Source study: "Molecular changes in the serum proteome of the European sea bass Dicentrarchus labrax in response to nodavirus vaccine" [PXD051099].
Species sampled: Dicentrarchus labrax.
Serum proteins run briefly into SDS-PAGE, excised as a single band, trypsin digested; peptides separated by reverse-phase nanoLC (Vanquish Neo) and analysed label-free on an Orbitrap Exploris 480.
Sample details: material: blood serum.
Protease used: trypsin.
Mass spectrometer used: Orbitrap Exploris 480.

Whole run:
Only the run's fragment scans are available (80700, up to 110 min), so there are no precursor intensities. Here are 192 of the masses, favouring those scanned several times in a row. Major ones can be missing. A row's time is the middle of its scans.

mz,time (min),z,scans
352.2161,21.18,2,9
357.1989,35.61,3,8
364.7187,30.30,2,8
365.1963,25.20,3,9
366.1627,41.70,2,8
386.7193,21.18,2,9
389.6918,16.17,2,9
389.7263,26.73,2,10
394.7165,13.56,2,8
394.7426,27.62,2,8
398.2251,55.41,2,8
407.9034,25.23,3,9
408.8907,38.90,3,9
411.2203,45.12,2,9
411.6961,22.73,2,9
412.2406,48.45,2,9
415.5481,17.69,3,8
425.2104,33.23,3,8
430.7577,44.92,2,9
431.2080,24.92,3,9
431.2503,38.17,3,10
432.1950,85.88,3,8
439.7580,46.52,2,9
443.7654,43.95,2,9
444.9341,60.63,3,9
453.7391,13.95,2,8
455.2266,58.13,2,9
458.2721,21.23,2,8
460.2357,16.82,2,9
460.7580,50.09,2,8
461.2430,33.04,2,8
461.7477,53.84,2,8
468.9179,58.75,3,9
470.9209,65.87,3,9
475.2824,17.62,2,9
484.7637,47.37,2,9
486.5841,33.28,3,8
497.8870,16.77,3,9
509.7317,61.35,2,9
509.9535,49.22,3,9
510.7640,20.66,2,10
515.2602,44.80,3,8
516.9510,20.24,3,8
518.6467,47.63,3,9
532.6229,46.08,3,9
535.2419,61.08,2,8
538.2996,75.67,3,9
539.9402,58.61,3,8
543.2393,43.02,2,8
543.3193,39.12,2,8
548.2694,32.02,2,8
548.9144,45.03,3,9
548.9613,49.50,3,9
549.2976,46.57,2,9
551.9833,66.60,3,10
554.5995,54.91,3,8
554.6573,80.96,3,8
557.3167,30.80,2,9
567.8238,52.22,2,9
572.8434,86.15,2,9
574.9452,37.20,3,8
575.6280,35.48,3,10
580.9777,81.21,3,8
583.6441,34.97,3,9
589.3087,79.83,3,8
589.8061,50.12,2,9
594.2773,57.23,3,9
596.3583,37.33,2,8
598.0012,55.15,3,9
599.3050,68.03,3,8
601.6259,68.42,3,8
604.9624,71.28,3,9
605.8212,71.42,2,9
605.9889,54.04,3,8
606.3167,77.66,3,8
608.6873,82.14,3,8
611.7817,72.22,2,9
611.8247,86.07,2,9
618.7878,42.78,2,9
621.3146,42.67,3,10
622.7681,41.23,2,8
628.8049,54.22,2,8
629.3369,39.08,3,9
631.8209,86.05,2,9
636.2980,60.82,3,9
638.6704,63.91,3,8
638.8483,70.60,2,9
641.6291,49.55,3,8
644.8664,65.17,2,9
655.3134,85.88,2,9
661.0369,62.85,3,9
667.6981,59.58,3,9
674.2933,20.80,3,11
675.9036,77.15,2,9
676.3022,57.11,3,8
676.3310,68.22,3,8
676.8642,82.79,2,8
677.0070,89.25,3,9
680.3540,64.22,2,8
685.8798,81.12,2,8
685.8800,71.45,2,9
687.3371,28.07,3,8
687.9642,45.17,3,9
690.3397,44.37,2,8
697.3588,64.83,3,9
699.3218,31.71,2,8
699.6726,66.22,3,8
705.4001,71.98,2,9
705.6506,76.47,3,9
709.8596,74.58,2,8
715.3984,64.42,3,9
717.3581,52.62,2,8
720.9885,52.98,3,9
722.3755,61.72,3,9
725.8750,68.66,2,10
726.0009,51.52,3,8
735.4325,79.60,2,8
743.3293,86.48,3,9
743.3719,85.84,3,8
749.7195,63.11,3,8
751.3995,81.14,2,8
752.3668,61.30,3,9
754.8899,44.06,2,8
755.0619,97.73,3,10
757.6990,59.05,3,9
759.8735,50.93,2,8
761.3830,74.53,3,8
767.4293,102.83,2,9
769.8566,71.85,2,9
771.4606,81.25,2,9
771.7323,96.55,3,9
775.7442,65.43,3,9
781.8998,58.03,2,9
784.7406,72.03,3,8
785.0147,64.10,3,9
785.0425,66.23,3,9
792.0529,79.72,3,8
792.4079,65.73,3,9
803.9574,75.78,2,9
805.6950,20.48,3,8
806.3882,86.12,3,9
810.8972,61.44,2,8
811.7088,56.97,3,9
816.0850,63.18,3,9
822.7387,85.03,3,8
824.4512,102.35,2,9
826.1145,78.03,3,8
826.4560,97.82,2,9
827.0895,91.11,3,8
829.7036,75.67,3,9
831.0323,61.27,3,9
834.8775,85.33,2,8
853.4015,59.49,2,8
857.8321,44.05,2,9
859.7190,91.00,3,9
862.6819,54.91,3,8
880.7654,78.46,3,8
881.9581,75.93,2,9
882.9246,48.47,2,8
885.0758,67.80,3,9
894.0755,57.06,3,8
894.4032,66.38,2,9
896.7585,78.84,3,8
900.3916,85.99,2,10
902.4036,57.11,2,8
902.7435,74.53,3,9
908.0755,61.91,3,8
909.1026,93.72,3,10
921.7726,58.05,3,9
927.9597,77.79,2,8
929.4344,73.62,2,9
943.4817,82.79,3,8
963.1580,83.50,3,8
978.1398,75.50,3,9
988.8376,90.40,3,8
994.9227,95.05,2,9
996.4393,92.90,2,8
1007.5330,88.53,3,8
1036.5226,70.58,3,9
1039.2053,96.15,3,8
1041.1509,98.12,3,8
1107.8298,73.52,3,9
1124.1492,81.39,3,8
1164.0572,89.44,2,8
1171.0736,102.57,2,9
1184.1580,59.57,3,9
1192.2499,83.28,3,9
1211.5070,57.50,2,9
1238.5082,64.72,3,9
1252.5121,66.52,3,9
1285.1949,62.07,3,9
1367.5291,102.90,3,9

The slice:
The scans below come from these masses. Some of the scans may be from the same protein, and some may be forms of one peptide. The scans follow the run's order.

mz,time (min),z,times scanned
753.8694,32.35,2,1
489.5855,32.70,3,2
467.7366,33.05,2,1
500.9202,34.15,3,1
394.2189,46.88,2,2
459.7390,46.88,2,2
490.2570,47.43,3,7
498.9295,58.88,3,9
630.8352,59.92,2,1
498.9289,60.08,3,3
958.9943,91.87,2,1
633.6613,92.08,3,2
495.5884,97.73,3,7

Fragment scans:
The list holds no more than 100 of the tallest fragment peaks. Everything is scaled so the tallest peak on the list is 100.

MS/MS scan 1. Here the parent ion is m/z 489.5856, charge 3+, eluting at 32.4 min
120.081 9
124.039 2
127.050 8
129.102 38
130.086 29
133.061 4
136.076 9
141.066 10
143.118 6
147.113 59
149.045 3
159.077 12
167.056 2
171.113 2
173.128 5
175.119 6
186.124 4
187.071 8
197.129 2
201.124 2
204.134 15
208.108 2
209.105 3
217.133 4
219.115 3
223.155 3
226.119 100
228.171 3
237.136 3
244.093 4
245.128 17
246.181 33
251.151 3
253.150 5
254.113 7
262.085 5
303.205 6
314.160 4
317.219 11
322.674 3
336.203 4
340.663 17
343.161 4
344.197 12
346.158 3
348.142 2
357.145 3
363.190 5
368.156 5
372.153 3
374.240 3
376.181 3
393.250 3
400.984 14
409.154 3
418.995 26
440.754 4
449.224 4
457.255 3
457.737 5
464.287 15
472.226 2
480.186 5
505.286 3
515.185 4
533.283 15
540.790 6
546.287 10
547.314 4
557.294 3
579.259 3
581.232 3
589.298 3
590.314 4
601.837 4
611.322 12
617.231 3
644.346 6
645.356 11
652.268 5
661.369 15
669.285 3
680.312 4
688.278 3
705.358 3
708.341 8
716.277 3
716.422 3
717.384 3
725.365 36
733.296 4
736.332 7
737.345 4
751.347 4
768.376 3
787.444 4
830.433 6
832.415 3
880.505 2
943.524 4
Likeliest peptide: AHGAT(-h2o)IM(ox)AAVGDAVGK
Probability: 85%
What each peak is: 147.113 = y1, 204.134 = y2, 303.205 = y3, 374.240 = y4, 546.287 = y6, 645.356 = y7, 209.105 = b2, 533.283 = b6, 680.312 = b7, 340.663 = b7++, 751.347 = b8, 376.181 = b8++, 129.102 = y1-H2O, 130.086 = y1-NH3, 186.124 = y2-H2O, 505.286 = a6, 244.093 = internal-GDA, 343.161 = internal-AVGD

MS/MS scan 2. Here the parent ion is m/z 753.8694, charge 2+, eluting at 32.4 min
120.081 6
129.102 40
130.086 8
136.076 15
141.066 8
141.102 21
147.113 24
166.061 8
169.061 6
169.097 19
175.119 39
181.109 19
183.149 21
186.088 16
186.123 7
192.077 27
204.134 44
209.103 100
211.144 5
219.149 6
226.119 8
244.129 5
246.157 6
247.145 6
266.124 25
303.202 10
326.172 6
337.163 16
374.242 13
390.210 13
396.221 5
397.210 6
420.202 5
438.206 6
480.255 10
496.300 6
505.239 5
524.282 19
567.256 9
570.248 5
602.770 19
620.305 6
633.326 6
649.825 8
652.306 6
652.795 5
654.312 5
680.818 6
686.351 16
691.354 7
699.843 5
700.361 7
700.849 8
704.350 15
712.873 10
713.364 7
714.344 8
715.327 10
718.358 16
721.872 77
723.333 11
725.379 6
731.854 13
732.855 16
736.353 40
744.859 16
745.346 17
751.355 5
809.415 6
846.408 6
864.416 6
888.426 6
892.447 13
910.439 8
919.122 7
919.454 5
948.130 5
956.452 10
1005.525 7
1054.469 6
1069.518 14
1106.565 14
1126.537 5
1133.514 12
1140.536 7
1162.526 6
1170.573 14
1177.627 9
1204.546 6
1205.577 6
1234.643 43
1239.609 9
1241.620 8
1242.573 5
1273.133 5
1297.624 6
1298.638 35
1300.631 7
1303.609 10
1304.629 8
Relative to scan 1, the neutral mass is about 39.99 Da heavier. Shared peaks include scan 1's b2, y1, y2, y3 and y4.
Likeliest peptide: AHGATIM(ox)AAVGDAVGK, carrying a sodium ion in place of a proton (+21.982 Da) at an undetermined site
Probability: 90%
What each peak is: 147.113 = y1, 204.134 = y2, 303.202 = y3, 374.242 = y4, 809.415 = y9, 956.452 = y10, 1069.518 = y11, 1170.573 = y12, 1241.620 = y13, 1298.638 = y14, 649.825 = y14++, 718.358 = y15++, 209.103 = b2, 266.124 = b3, 337.163 = b4, 438.206 = b5, 1133.514 = b12, 567.256 = b12++, 1204.546 = b13, 602.770 = b13++, 1303.609 = b14, 652.306 = b14++, 680.818 = b15++, 129.102 = y1-H2O, 130.086 = y1-NH3, 186.123 = y2-H2O, 892.447 = y10-CH4SO, 1177.627 = y13-CH4SO, 1234.643 = y14-CH4SO, 686.351 = y15-CH4SO++, 420.202 = b5-H2O, 751.355 = b8-H2O, 1140.536 = b13-CH4SO, 1239.609 = b14-CH4SO, 181.109 = a2, 721.872 = parent-CH4SO++, 744.859 = parent-H2O++, 745.346 = parent-NH3++

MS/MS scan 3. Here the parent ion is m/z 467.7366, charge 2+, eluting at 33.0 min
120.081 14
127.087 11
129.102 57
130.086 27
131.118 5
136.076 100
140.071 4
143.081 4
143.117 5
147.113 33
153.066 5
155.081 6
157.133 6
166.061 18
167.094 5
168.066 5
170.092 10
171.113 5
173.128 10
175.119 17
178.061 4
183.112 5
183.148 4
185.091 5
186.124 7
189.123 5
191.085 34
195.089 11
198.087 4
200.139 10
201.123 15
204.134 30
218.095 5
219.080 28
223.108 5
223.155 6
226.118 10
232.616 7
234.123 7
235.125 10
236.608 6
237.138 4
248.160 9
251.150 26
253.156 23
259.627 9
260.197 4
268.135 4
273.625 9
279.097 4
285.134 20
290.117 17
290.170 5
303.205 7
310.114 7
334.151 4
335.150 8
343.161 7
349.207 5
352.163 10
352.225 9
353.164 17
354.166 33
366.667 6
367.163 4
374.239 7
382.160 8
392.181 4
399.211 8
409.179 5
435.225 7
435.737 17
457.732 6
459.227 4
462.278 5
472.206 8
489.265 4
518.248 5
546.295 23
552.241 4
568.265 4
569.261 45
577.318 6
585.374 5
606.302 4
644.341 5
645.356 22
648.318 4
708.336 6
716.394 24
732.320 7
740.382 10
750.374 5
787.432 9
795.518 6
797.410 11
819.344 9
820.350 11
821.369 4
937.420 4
Compared with scan 1, this peptide measures about 532.28 Da lighter. Recurring here: scan 1's y1, y2, y3, y4 and y7.
Likeliest peptide: M(ox)AAVGDAVGK
Probability: 99%
What each peak is: 147.113 = y1, 204.134 = y2, 303.205 = y3, 374.239 = y4, 489.265 = y5, 645.356 = y7, 716.394 = y8, 787.432 = y9, 219.080 = b2, 290.117 = b3, 129.102 = y1-H2O, 130.086 = y1-NH3, 186.124 = y2-H2O, 155.081 = b2-CH4SO, 226.118 = b3-CH4SO, 191.085 = a2, 435.737 = parent-CH4SO++, 459.227 = parent-NH3++, 343.161 = internal-AVGD

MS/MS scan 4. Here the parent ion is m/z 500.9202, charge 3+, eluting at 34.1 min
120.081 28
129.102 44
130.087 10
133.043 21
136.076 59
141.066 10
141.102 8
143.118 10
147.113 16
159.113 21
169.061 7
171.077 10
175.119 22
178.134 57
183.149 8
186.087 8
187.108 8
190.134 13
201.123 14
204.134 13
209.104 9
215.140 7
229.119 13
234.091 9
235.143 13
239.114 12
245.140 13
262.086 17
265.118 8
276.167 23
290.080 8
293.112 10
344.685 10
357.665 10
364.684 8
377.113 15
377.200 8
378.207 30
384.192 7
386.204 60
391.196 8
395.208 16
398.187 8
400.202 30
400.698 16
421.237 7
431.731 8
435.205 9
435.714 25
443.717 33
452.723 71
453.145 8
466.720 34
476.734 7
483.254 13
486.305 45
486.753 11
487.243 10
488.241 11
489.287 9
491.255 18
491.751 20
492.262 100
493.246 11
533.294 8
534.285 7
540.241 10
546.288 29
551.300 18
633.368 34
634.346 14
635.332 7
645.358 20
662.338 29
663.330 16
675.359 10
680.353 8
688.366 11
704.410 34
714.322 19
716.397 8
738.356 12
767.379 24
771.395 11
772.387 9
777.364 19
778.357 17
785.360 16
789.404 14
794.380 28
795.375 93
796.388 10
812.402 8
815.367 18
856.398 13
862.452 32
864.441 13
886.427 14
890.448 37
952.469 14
Likeliest peptide: AHGATIM(diox)AAVGDAVGK
Probability: 40%
What each peak is: 147.113 = y1, 204.134 = y2, 245.140 = y5++, 546.288 = y6, 645.358 = y7, 716.397 = y8, 209.104 = b2, 551.300 = b6, 714.322 = b7, 357.665 = b7++, 785.360 = b8, 856.398 = b9, 129.102 = y1-H2O, 130.087 = y1-NH3, 187.108 = y2-NH3

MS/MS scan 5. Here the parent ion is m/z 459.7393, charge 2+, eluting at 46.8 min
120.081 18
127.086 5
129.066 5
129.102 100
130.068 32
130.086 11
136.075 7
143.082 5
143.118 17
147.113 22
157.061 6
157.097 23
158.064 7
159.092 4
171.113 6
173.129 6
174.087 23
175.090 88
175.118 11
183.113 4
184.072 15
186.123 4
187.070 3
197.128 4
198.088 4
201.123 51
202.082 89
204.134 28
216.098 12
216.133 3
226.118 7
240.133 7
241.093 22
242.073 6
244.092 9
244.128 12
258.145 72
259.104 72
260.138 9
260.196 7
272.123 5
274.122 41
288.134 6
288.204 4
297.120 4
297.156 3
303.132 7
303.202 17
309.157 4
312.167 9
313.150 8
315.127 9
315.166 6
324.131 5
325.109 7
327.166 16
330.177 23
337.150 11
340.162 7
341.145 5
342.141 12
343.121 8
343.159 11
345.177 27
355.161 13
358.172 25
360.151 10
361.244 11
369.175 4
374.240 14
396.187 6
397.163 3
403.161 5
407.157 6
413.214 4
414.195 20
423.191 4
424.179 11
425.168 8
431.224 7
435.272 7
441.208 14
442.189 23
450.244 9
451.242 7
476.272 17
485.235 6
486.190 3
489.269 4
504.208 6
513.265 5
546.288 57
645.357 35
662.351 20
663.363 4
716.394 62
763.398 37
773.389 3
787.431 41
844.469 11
Compared with scan 3, this peptide measures about 15.99 Da lighter. The peaks in common include scan 3's y1, y2, y3, y4, y5, y7, y8 and y9. Shifted by that mass: that scan's b3 to 274.122.
Likeliest peptide: MAAVGDAVGK
Probability: 99%
What each peak is: 147.113 = y1, 204.134 = y2, 303.202 = y3, 374.240 = y4, 489.269 = y5, 546.288 = y6, 645.357 = y7, 716.394 = y8, 787.431 = y9, 274.122 = b3, 129.102 = y1-H2O, 130.086 = y1-NH3, 186.123 = y2-H2O, 175.090 = a2, 244.092 = internal-GDA, 272.123 = internal-VGD, 343.159 = internal-AVGD

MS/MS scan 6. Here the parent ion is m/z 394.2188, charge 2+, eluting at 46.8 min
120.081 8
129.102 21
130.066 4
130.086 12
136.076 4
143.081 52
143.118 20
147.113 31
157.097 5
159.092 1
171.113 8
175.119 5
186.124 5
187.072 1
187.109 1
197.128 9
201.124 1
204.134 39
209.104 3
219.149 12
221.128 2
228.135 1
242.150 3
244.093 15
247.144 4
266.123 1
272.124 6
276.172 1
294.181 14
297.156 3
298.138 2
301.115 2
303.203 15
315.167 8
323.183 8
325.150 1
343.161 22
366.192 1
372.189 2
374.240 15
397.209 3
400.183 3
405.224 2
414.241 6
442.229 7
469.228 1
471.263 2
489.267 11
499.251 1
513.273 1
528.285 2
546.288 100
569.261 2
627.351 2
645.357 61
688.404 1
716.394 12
Compared with scan 5, the neutral mass is about 131.04 Da lighter. The peaks in common include that scan's y1, y2, y3, y4, y5, y6, y7 and y8. Shifted by that mass: that scan's b3 to 143.081 (b2 here).
Likeliest peptide: AAVGDAVGK
Probability: 99%
What each peak is: 147.113 = y1, 204.134 = y2, 303.203 = y3, 374.240 = y4, 489.267 = y5, 546.288 = y6, 645.357 = y7, 323.183 = y7++, 716.394 = y8, 143.081 = b2, 242.150 = b3, 129.102 = y1-H2O, 130.086 = y1-NH3, 186.124 = y2-H2O, 187.109 = y2-NH3, 627.351 = y7-H2O, 143.118 = internal-AV-CO, 157.097 = internal-VG, 171.113 = internal-AV, 187.072 = internal-DA, 228.135 = internal-AVG, 244.093 = internal-GDA, 272.124 = internal-VGD, 343.161 = internal-AVGD

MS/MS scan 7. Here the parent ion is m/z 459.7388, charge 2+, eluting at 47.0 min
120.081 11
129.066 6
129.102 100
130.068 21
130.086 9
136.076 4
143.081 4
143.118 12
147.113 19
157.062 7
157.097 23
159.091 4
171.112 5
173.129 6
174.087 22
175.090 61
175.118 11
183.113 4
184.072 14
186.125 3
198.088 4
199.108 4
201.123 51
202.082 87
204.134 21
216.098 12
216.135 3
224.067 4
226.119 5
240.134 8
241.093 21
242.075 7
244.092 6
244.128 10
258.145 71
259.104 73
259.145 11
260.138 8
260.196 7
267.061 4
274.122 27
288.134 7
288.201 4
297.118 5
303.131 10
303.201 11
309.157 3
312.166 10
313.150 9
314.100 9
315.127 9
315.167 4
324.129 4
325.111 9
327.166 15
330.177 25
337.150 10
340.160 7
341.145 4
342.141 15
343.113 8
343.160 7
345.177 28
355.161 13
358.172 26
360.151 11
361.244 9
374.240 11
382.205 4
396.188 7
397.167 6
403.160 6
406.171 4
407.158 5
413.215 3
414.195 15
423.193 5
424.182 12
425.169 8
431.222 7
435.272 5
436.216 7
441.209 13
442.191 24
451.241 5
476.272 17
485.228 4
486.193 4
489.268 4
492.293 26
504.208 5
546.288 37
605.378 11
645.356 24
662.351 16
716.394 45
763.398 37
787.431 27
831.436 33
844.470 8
The same precursor as scan 5 and at about the same time. Shared peaks include scan 5's y2, y3, y4, y5, y6, y7, y8 and y9.
Likeliest peptide: MAAVGDAVGK
Probability: 99%
What each peak is: 147.113 = y1, 204.134 = y2, 303.201 = y3, 374.240 = y4, 489.268 = y5, 546.288 = y6, 645.356 = y7, 716.394 = y8, 787.431 = y9, 274.122 = b3, 129.102 = y1-H2O, 130.086 = y1-NH3, 186.125 = y2-H2O, 175.090 = a2

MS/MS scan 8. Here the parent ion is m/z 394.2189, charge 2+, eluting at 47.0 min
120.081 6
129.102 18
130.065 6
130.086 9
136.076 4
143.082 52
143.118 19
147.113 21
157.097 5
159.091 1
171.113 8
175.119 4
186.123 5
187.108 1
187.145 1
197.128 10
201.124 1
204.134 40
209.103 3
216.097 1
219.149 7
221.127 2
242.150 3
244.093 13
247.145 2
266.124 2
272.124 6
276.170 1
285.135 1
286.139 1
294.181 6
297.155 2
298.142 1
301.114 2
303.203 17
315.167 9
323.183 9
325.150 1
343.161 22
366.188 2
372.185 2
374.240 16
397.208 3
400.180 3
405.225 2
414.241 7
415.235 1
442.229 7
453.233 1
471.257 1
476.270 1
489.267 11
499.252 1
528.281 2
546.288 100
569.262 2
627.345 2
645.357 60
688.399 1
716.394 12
The same precursor as scan 6 and at about the same time. The peaks in common include that scan's y2, y3, y4, y5, y6, y7, y7++ and y8.
Likeliest peptide: AAVGDAVGK
Probability: 99%
What each peak is: 147.113 = y1, 204.134 = y2, 303.203 = y3, 374.240 = y4, 489.267 = y5, 546.288 = y6, 645.357 = y7, 323.183 = y7++, 716.394 = y8, 143.082 = b2, 242.150 = b3, 129.102 = y1-H2O, 130.086 = y1-NH3, 186.123 = y2-H2O, 187.108 = y2-NH3, 471.257 = y5-H2O, 528.281 = y6-H2O, 627.345 = y7-H2O, 143.118 = internal-AV-CO, 157.097 = internal-VG, 171.113 = internal-AV, 244.093 = internal-GDA, 272.124 = internal-VGD, 286.139 = internal-DAV, 343.161 = internal-AVGD

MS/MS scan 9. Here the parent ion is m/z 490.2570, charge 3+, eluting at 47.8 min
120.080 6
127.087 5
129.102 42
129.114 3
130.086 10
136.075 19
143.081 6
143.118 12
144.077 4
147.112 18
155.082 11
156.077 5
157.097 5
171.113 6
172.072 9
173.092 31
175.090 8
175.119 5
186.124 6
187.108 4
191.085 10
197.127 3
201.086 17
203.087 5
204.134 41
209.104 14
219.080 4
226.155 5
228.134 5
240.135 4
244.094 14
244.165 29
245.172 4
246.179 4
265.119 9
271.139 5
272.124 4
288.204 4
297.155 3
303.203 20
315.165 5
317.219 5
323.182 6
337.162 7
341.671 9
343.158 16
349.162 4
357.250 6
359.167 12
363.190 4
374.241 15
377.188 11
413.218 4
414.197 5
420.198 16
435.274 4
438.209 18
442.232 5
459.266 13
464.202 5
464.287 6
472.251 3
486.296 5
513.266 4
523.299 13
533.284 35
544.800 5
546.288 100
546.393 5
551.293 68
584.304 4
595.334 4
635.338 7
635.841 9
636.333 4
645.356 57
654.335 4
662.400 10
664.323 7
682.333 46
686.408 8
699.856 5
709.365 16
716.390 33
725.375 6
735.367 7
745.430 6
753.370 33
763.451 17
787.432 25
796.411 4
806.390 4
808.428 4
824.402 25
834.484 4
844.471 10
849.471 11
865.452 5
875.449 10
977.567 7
Against scan 5, the neutral mass is about 550.29 Da heavier. Shared peaks include that scan's y1, y2, y3, y4, y6, y7, y8 and y9. Shifted by that mass: that scan's b3 to 824.402 (b9 here).
Likeliest peptide: AHGATIMAAVGDAVGK
Probability: 99%
What each peak is: 147.112 = y1, 204.134 = y2, 303.203 = y3, 374.241 = y4, 546.288 = y6, 645.356 = y7, 323.182 = y7++, 716.390 = y8, 787.432 = y9, 209.104 = b2, 337.162 = b4, 438.209 = b5, 551.293 = b6, 682.333 = b7, 341.671 = b7++, 753.370 = b8, 377.188 = b8++, 824.402 = b9, 129.102 = y1-H2O, 130.086 = y1-NH3, 186.124 = y2-H2O, 187.108 = y2-NH3, 420.198 = b5-H2O, 533.284 = b6-H2O, 664.323 = b7-H2O, 735.367 = b8-H2O, 806.390 = b9-H2O, 523.299 = a6, 654.335 = a7, 725.375 = a8, 796.411 = a9, 143.081 = internal-AA, 143.118 = internal-AV-CO, 155.082 = internal-AT-H2O, 157.097 = internal-VG, 171.113 = internal-AV, 173.092 = internal-AT, 175.090 = internal-MA-CO, 203.087 = internal-MA, 228.134 = internal-AVG, 244.094 = internal-GDA, 272.124 = internal-VGD, 343.158 = internal-AVGD

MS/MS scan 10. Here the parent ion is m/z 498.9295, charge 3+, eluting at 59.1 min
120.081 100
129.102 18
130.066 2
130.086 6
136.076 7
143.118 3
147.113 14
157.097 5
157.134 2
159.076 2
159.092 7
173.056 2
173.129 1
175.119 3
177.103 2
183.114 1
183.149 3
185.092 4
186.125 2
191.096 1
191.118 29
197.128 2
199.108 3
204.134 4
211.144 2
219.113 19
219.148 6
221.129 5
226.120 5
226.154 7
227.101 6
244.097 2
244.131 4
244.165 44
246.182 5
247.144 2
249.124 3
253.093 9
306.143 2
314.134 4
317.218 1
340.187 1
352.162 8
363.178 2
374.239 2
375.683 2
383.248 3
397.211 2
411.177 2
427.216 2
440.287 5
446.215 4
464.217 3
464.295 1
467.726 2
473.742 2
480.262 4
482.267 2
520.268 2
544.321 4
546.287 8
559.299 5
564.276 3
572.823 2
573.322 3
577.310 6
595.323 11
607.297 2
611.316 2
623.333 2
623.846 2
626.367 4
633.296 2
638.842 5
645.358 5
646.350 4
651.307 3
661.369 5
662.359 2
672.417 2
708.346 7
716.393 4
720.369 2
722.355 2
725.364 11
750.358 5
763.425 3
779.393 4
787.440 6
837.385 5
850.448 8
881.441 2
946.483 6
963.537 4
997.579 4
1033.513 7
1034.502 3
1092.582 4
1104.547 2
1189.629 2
Likeliest peptide: (+26)-AHGATIMAAVGDAVGK
Probability: 40%
What each peak is: 147.113 = y1, 204.134 = y2, 374.239 = y4, 546.287 = y6, 645.358 = y7, 716.393 = y8, 787.440 = y9, 363.178 = b4, 577.310 = b6, 708.346 = b7, 779.393 = b8, 129.102 = y1-H2O, 130.086 = y1-NH3, 186.125 = y2-H2O, 446.215 = b5-H2O, 559.299 = b6-H2O

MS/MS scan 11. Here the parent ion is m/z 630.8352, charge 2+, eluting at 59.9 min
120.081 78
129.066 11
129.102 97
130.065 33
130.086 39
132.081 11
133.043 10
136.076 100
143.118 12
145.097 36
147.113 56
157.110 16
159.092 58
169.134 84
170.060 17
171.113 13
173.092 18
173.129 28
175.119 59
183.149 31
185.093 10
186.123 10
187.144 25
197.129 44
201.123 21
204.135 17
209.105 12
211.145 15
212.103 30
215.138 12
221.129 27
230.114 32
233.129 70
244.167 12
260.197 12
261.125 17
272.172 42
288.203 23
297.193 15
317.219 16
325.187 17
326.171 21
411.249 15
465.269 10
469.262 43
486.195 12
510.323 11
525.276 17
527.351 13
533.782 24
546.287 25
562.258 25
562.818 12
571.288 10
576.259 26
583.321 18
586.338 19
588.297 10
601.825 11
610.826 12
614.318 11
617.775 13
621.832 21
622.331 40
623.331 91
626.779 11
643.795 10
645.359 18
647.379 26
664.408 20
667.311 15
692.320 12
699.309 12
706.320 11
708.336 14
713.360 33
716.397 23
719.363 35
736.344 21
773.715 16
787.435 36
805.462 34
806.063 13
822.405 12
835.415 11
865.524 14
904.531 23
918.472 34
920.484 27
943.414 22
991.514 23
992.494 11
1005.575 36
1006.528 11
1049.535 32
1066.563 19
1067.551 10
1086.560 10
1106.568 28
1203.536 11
Against scan 9, the neutral mass is about 208.09 Da lighter. Recurring here: scan 9's y1, y2, y6, y7, y8 and y9. Shifted by that mass: that scan's b4 to 129.066 (b2 here), b5 to 230.114 (b3 here).
Likeliest peptide: GATIMAAVGDAVGK
Probability: 99%
What each peak is: 147.113 = y1, 204.135 = y2, 546.287 = y6, 645.359 = y7, 716.397 = y8, 787.435 = y9, 918.472 = y10, 129.066 = b2, 230.114 = b3, 129.102 = y1-H2O, 130.086 = y1-NH3, 186.123 = y2-H2O, 212.103 = b3-H2O, 325.187 = b4-H2O, 621.832 = parent-H2O++

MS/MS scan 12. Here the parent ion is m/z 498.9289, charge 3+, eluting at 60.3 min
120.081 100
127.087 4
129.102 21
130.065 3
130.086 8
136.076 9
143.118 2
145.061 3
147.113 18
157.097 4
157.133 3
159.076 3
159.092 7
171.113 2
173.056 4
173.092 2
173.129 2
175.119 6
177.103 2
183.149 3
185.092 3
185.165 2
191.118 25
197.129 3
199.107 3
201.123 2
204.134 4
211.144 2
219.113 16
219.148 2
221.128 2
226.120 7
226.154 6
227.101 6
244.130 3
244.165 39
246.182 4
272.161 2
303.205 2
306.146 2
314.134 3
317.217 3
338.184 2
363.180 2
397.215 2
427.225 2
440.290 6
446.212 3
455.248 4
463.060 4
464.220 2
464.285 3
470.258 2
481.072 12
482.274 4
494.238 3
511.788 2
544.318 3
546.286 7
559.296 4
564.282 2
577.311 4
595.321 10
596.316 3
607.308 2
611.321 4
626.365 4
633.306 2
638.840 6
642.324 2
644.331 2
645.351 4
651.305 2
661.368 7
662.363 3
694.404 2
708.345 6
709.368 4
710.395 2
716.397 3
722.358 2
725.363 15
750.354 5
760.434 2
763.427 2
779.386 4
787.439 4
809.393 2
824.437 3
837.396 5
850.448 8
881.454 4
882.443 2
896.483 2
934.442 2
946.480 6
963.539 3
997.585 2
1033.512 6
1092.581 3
Likeliest peptide: (+26)-AHGATIMAAVGDAVGK
Probability: 40%
What each peak is: 147.113 = y1, 204.134 = y2, 303.205 = y3, 546.286 = y6, 645.351 = y7, 716.397 = y8, 787.439 = y9, 363.180 = b4, 464.220 = b5, 577.311 = b6, 708.345 = b7, 779.386 = b8, 129.102 = y1-H2O, 130.086 = y1-NH3, 446.212 = b5-H2O, 559.296 = b6-H2O

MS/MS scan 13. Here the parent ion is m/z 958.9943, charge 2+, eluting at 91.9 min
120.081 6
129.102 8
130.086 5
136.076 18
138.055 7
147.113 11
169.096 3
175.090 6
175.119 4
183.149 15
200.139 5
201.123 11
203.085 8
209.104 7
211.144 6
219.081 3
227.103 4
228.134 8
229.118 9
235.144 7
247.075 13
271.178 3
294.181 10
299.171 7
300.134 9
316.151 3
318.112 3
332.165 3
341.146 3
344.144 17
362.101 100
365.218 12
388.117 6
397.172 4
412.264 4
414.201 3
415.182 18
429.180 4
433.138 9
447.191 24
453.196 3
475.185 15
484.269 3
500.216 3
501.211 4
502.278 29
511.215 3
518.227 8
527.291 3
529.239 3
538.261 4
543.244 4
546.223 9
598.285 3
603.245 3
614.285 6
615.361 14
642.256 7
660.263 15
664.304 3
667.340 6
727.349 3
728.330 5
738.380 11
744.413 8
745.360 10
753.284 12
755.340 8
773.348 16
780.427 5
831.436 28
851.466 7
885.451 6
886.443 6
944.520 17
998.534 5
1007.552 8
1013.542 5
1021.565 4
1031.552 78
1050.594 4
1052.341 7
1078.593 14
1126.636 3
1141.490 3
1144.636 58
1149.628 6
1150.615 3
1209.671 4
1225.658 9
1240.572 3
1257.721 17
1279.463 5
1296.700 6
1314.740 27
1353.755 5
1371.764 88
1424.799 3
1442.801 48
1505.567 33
Likeliest peptide: MDDLAGGLISLSELHAFK
Probability: 99%
What each peak is: 147.113 = y1, 294.181 = y2, 365.218 = y3, 502.278 = y4, 615.361 = y5, 831.436 = y7, 944.520 = y8, 1031.552 = y9, 1144.636 = y10, 1257.721 = y11, 1314.740 = y12, 1371.764 = y13, 1442.801 = y14, 247.075 = b2, 362.101 = b3, 475.185 = b4, 546.223 = b5, 603.245 = b6, 660.263 = b7, 773.348 = b8, 129.102 = y1-H2O, 130.086 = y1-NH3, 484.269 = y4-H2O, 1013.542 = y9-H2O, 1126.636 = y10-H2O, 1353.755 = y13-H2O, 1424.799 = y14-H2O, 642.256 = b7-H2O, 755.340 = b8-H2O, 219.081 = a2, 447.191 = a4, 518.227 = a5, 745.360 = a8, 201.123 = internal-IS, 209.104 = internal-HA, 228.134 = internal-GGL, 229.118 = internal-DL, 299.171 = internal-LAGG, 344.144 = internal-DDL, 415.182 = internal-DDLA, 120.081 = Imm-F

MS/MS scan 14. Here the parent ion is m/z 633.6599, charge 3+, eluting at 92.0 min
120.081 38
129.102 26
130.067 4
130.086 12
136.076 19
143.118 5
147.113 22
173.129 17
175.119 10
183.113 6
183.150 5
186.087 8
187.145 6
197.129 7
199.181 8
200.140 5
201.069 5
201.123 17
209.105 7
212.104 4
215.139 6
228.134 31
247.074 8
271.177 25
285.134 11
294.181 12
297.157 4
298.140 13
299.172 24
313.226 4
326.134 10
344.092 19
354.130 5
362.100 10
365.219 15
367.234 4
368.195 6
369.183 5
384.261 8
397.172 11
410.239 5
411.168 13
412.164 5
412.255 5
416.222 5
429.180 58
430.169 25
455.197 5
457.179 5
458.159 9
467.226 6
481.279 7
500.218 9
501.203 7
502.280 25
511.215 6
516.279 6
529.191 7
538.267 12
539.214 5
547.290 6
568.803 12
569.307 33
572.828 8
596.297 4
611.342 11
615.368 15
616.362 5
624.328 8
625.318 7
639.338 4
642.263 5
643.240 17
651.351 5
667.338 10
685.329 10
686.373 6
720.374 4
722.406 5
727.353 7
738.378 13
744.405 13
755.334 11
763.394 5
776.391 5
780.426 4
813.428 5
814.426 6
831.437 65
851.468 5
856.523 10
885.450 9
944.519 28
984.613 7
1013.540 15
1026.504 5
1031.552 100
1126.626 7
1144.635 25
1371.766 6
Against scan 13, this peptide measures about 18.02 Da lighter. Recurring here: that scan's y3, y4, y5, y7, y8, y9, y10 and y13. Shifted by that mass: scan 13's b3 to 344.092, b4 to 457.179, b8 to 755.334.
Likeliest peptide: MDD(-h2o)LAGGLISLSELHAFK
Probability: 80%
Also possible: MD(-h2o)DLAGGLISLSELHAFK - 5%
Localization is not certain.
What each peak is for the first candidate: 147.113 = y1, 294.181 = y2, 365.219 = y3, 183.113 = y3++, 502.280 = y4, 615.368 = y5, 744.405 = y6, 831.437 = y7, 416.222 = y7++, 944.519 = y8, 1031.552 = y9, 516.279 = y9++, 1144.635 = y10, 572.828 = y10++, 1371.766 = y13, 247.074 = b2, 344.092 = b3, 457.179 = b4, 642.263 = b7, 755.334 = b8, 129.102 = y1-H2O, 130.086 = y1-NH3, 813.428 = y7-H2O, 1013.540 = y9-H2O, 1126.626 = y10-H2O, 429.180 = a4, 173.129 = internal-IS-CO, 186.087 = internal-AGG, 201.123 = internal-IS, 209.105 = internal-HA, 228.134 = internal-GGL, 299.172 = internal-LAGG, 326.134 = internal-DD(-h2o)L, 397.172 = internal-DD(-h2o)LA, 467.226 = internal-SELH, 120.081 = Imm-F

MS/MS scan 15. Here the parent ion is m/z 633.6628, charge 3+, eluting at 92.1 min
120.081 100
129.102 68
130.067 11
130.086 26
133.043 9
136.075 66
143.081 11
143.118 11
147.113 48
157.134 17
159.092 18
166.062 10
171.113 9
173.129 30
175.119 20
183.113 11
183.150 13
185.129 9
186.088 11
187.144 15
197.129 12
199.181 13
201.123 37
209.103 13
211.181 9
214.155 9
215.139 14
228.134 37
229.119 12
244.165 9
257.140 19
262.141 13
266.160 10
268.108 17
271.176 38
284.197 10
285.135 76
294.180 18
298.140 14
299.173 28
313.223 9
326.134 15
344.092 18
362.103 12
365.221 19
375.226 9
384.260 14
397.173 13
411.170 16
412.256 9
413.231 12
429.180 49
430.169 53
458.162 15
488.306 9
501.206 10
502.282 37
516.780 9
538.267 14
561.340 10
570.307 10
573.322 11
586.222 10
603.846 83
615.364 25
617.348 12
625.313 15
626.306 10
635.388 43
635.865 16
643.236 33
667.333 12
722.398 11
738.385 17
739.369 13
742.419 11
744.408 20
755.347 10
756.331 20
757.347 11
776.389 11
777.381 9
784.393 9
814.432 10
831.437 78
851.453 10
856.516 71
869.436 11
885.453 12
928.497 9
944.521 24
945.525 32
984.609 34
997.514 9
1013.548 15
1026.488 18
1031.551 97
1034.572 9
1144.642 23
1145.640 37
Likeliest peptide: MDD(-h2o)LAGGLISLSELHAFK
Probability: 40%
Also possible: MD(-h2o)DLAGGLISLSELHAFK - 35%
Localization is not certain.
What each peak is for the first candidate: 147.113 = y1, 294.180 = y2, 365.221 = y3, 183.113 = y3++, 502.282 = y4, 615.364 = y5, 744.408 = y6, 831.437 = y7, 944.521 = y8, 1031.551 = y9, 1144.642 = y10, 344.092 = b3, 755.347 = b8, 129.102 = y1-H2O, 130.086 = y1-NH3, 1013.548 = y9-H2O, 186.088 = internal-AGG, 228.134 = internal-GGL, 284.197 = internal-GLI, 299.173 = internal-LAGG, 326.134 = internal-DD(-h2o)L, 397.173 = internal-DD(-h2o)LA, 120.081 = Imm-F

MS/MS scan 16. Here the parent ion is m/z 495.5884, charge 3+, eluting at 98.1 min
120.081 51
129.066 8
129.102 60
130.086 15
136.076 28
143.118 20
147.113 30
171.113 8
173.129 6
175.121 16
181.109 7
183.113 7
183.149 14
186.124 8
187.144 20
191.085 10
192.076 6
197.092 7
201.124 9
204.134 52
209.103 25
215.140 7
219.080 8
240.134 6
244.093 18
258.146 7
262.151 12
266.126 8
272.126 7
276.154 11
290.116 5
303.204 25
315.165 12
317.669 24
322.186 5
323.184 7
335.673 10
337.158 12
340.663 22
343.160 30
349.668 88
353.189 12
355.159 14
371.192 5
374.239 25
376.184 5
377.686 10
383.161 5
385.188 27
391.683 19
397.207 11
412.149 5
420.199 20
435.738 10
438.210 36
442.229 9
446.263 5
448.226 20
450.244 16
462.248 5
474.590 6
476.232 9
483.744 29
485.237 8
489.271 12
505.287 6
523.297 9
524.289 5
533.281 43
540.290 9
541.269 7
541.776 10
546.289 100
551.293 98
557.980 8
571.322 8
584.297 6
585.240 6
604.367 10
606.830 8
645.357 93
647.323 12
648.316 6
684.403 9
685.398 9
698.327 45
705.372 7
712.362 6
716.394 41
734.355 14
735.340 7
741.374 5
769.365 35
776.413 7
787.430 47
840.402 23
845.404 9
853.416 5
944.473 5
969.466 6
Against scan 9, this peptide measures about 15.99 Da heavier. The peaks in common include scan 9's y2, y3, y4, y6, y7, y7++, y8 and y9. Shifted by that mass, divided by the ion's charge: that scan's b7 to 698.327, b7++ to 349.668, b8 to 769.365, b8++ to 385.188, b9 to 840.402.
Likeliest peptide: AHGATIM(ox)AAVGDAVGK
Probability: 99%
What each peak is: 147.113 = y1, 204.134 = y2, 303.204 = y3, 374.239 = y4, 489.271 = y5, 546.289 = y6, 645.357 = y7, 323.184 = y7++, 716.394 = y8, 787.430 = y9, 209.103 = b2, 266.126 = b3, 337.158 = b4, 438.210 = b5, 551.293 = b6, 276.154 = b6++, 698.327 = b7, 349.668 = b7++, 769.365 = b8, 385.188 = b8++, 840.402 = b9, 129.102 = y1-H2O, 130.086 = y1-NH3, 186.124 = y2-H2O, 420.199 = b5-H2O, 533.281 = b6-H2O, 340.663 = b7-H2O++, 705.372 = b8-CH4SO, 376.184 = b8-H2O++, 181.109 = a2, 523.297 = a6, 741.374 = a8, 129.066 = internal-GA, 143.118 = internal-AV-CO, 171.113 = internal-AV, 187.144 = internal-TI-CO, 191.085 = internal-M(ox)A-CO, 215.140 = internal-TI, 219.080 = internal-M(ox)A, 244.093 = internal-GDA, 272.126 = internal-VGD, 290.116 = internal-M(ox)AA, 343.160 = internal-AVGD

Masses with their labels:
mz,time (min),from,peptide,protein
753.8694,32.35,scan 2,"AHGATIM(ox)AAVGDAVGK, carrying a sodium ion in place of a proton (+21.982 Da) at an undetermined site",Globin domain-containing protein (A0A8P4KR17)
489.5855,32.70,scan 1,AHGAT(-h2o)IM(ox)AAVGDAVGK,Globin domain-containing protein (A0A8P4KR17)
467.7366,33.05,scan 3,M(ox)AAVGDAVGK,Globin domain-containing protein (A0A8P4KR17)
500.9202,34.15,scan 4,AHGATIM(diox)AAVGDAVGK (only a guess),"Globin domain-containing protein (A0A8P4KR17), if the peptide is right"
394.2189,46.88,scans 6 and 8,AAVGDAVGK,Globin domain-containing protein (A0A8P4KR17)
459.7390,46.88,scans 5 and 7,MAAVGDAVGK,Globin domain-containing protein (A0A8P4KR17)
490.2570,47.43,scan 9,AHGATIMAAVGDAVGK,Globin domain-containing protein (A0A8P4KR17)
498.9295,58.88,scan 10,(+26)-AHGATIMAAVGDAVGK (only a guess),"Globin domain-containing protein (A0A8P4KR17), if the peptide is right"
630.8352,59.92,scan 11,GATIMAAVGDAVGK,Globin domain-containing protein (A0A8P4KR17)
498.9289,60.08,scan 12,(+26)-AHGATIMAAVGDAVGK (only a guess),"Globin domain-containing protein (A0A8P4KR17), if the peptide is right"
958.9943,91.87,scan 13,MDDLAGGLISLSELHAFK,Globin domain-containing protein (A0A8P4KR17)
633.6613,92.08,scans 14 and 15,MDD(-h2o)LAGGLISLSELHAFK (site uncertain),Globin domain-containing protein (A0A8P4KR17)
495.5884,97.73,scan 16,AHGATIM(ox)AAVGDAVGK,Globin domain-containing protein (A0A8P4KR17)

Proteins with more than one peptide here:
- Scans 1, 2, 3, 5, 6, 7, 8, 9, 11, 13, 14 and 16: 5 peptides of Globin domain-containing protein (LOC127357144, A0A8P4KR17). These scans cover residues 73-106 of its 157 residues. Scans 4, 10, 12 and 15 may belong here too.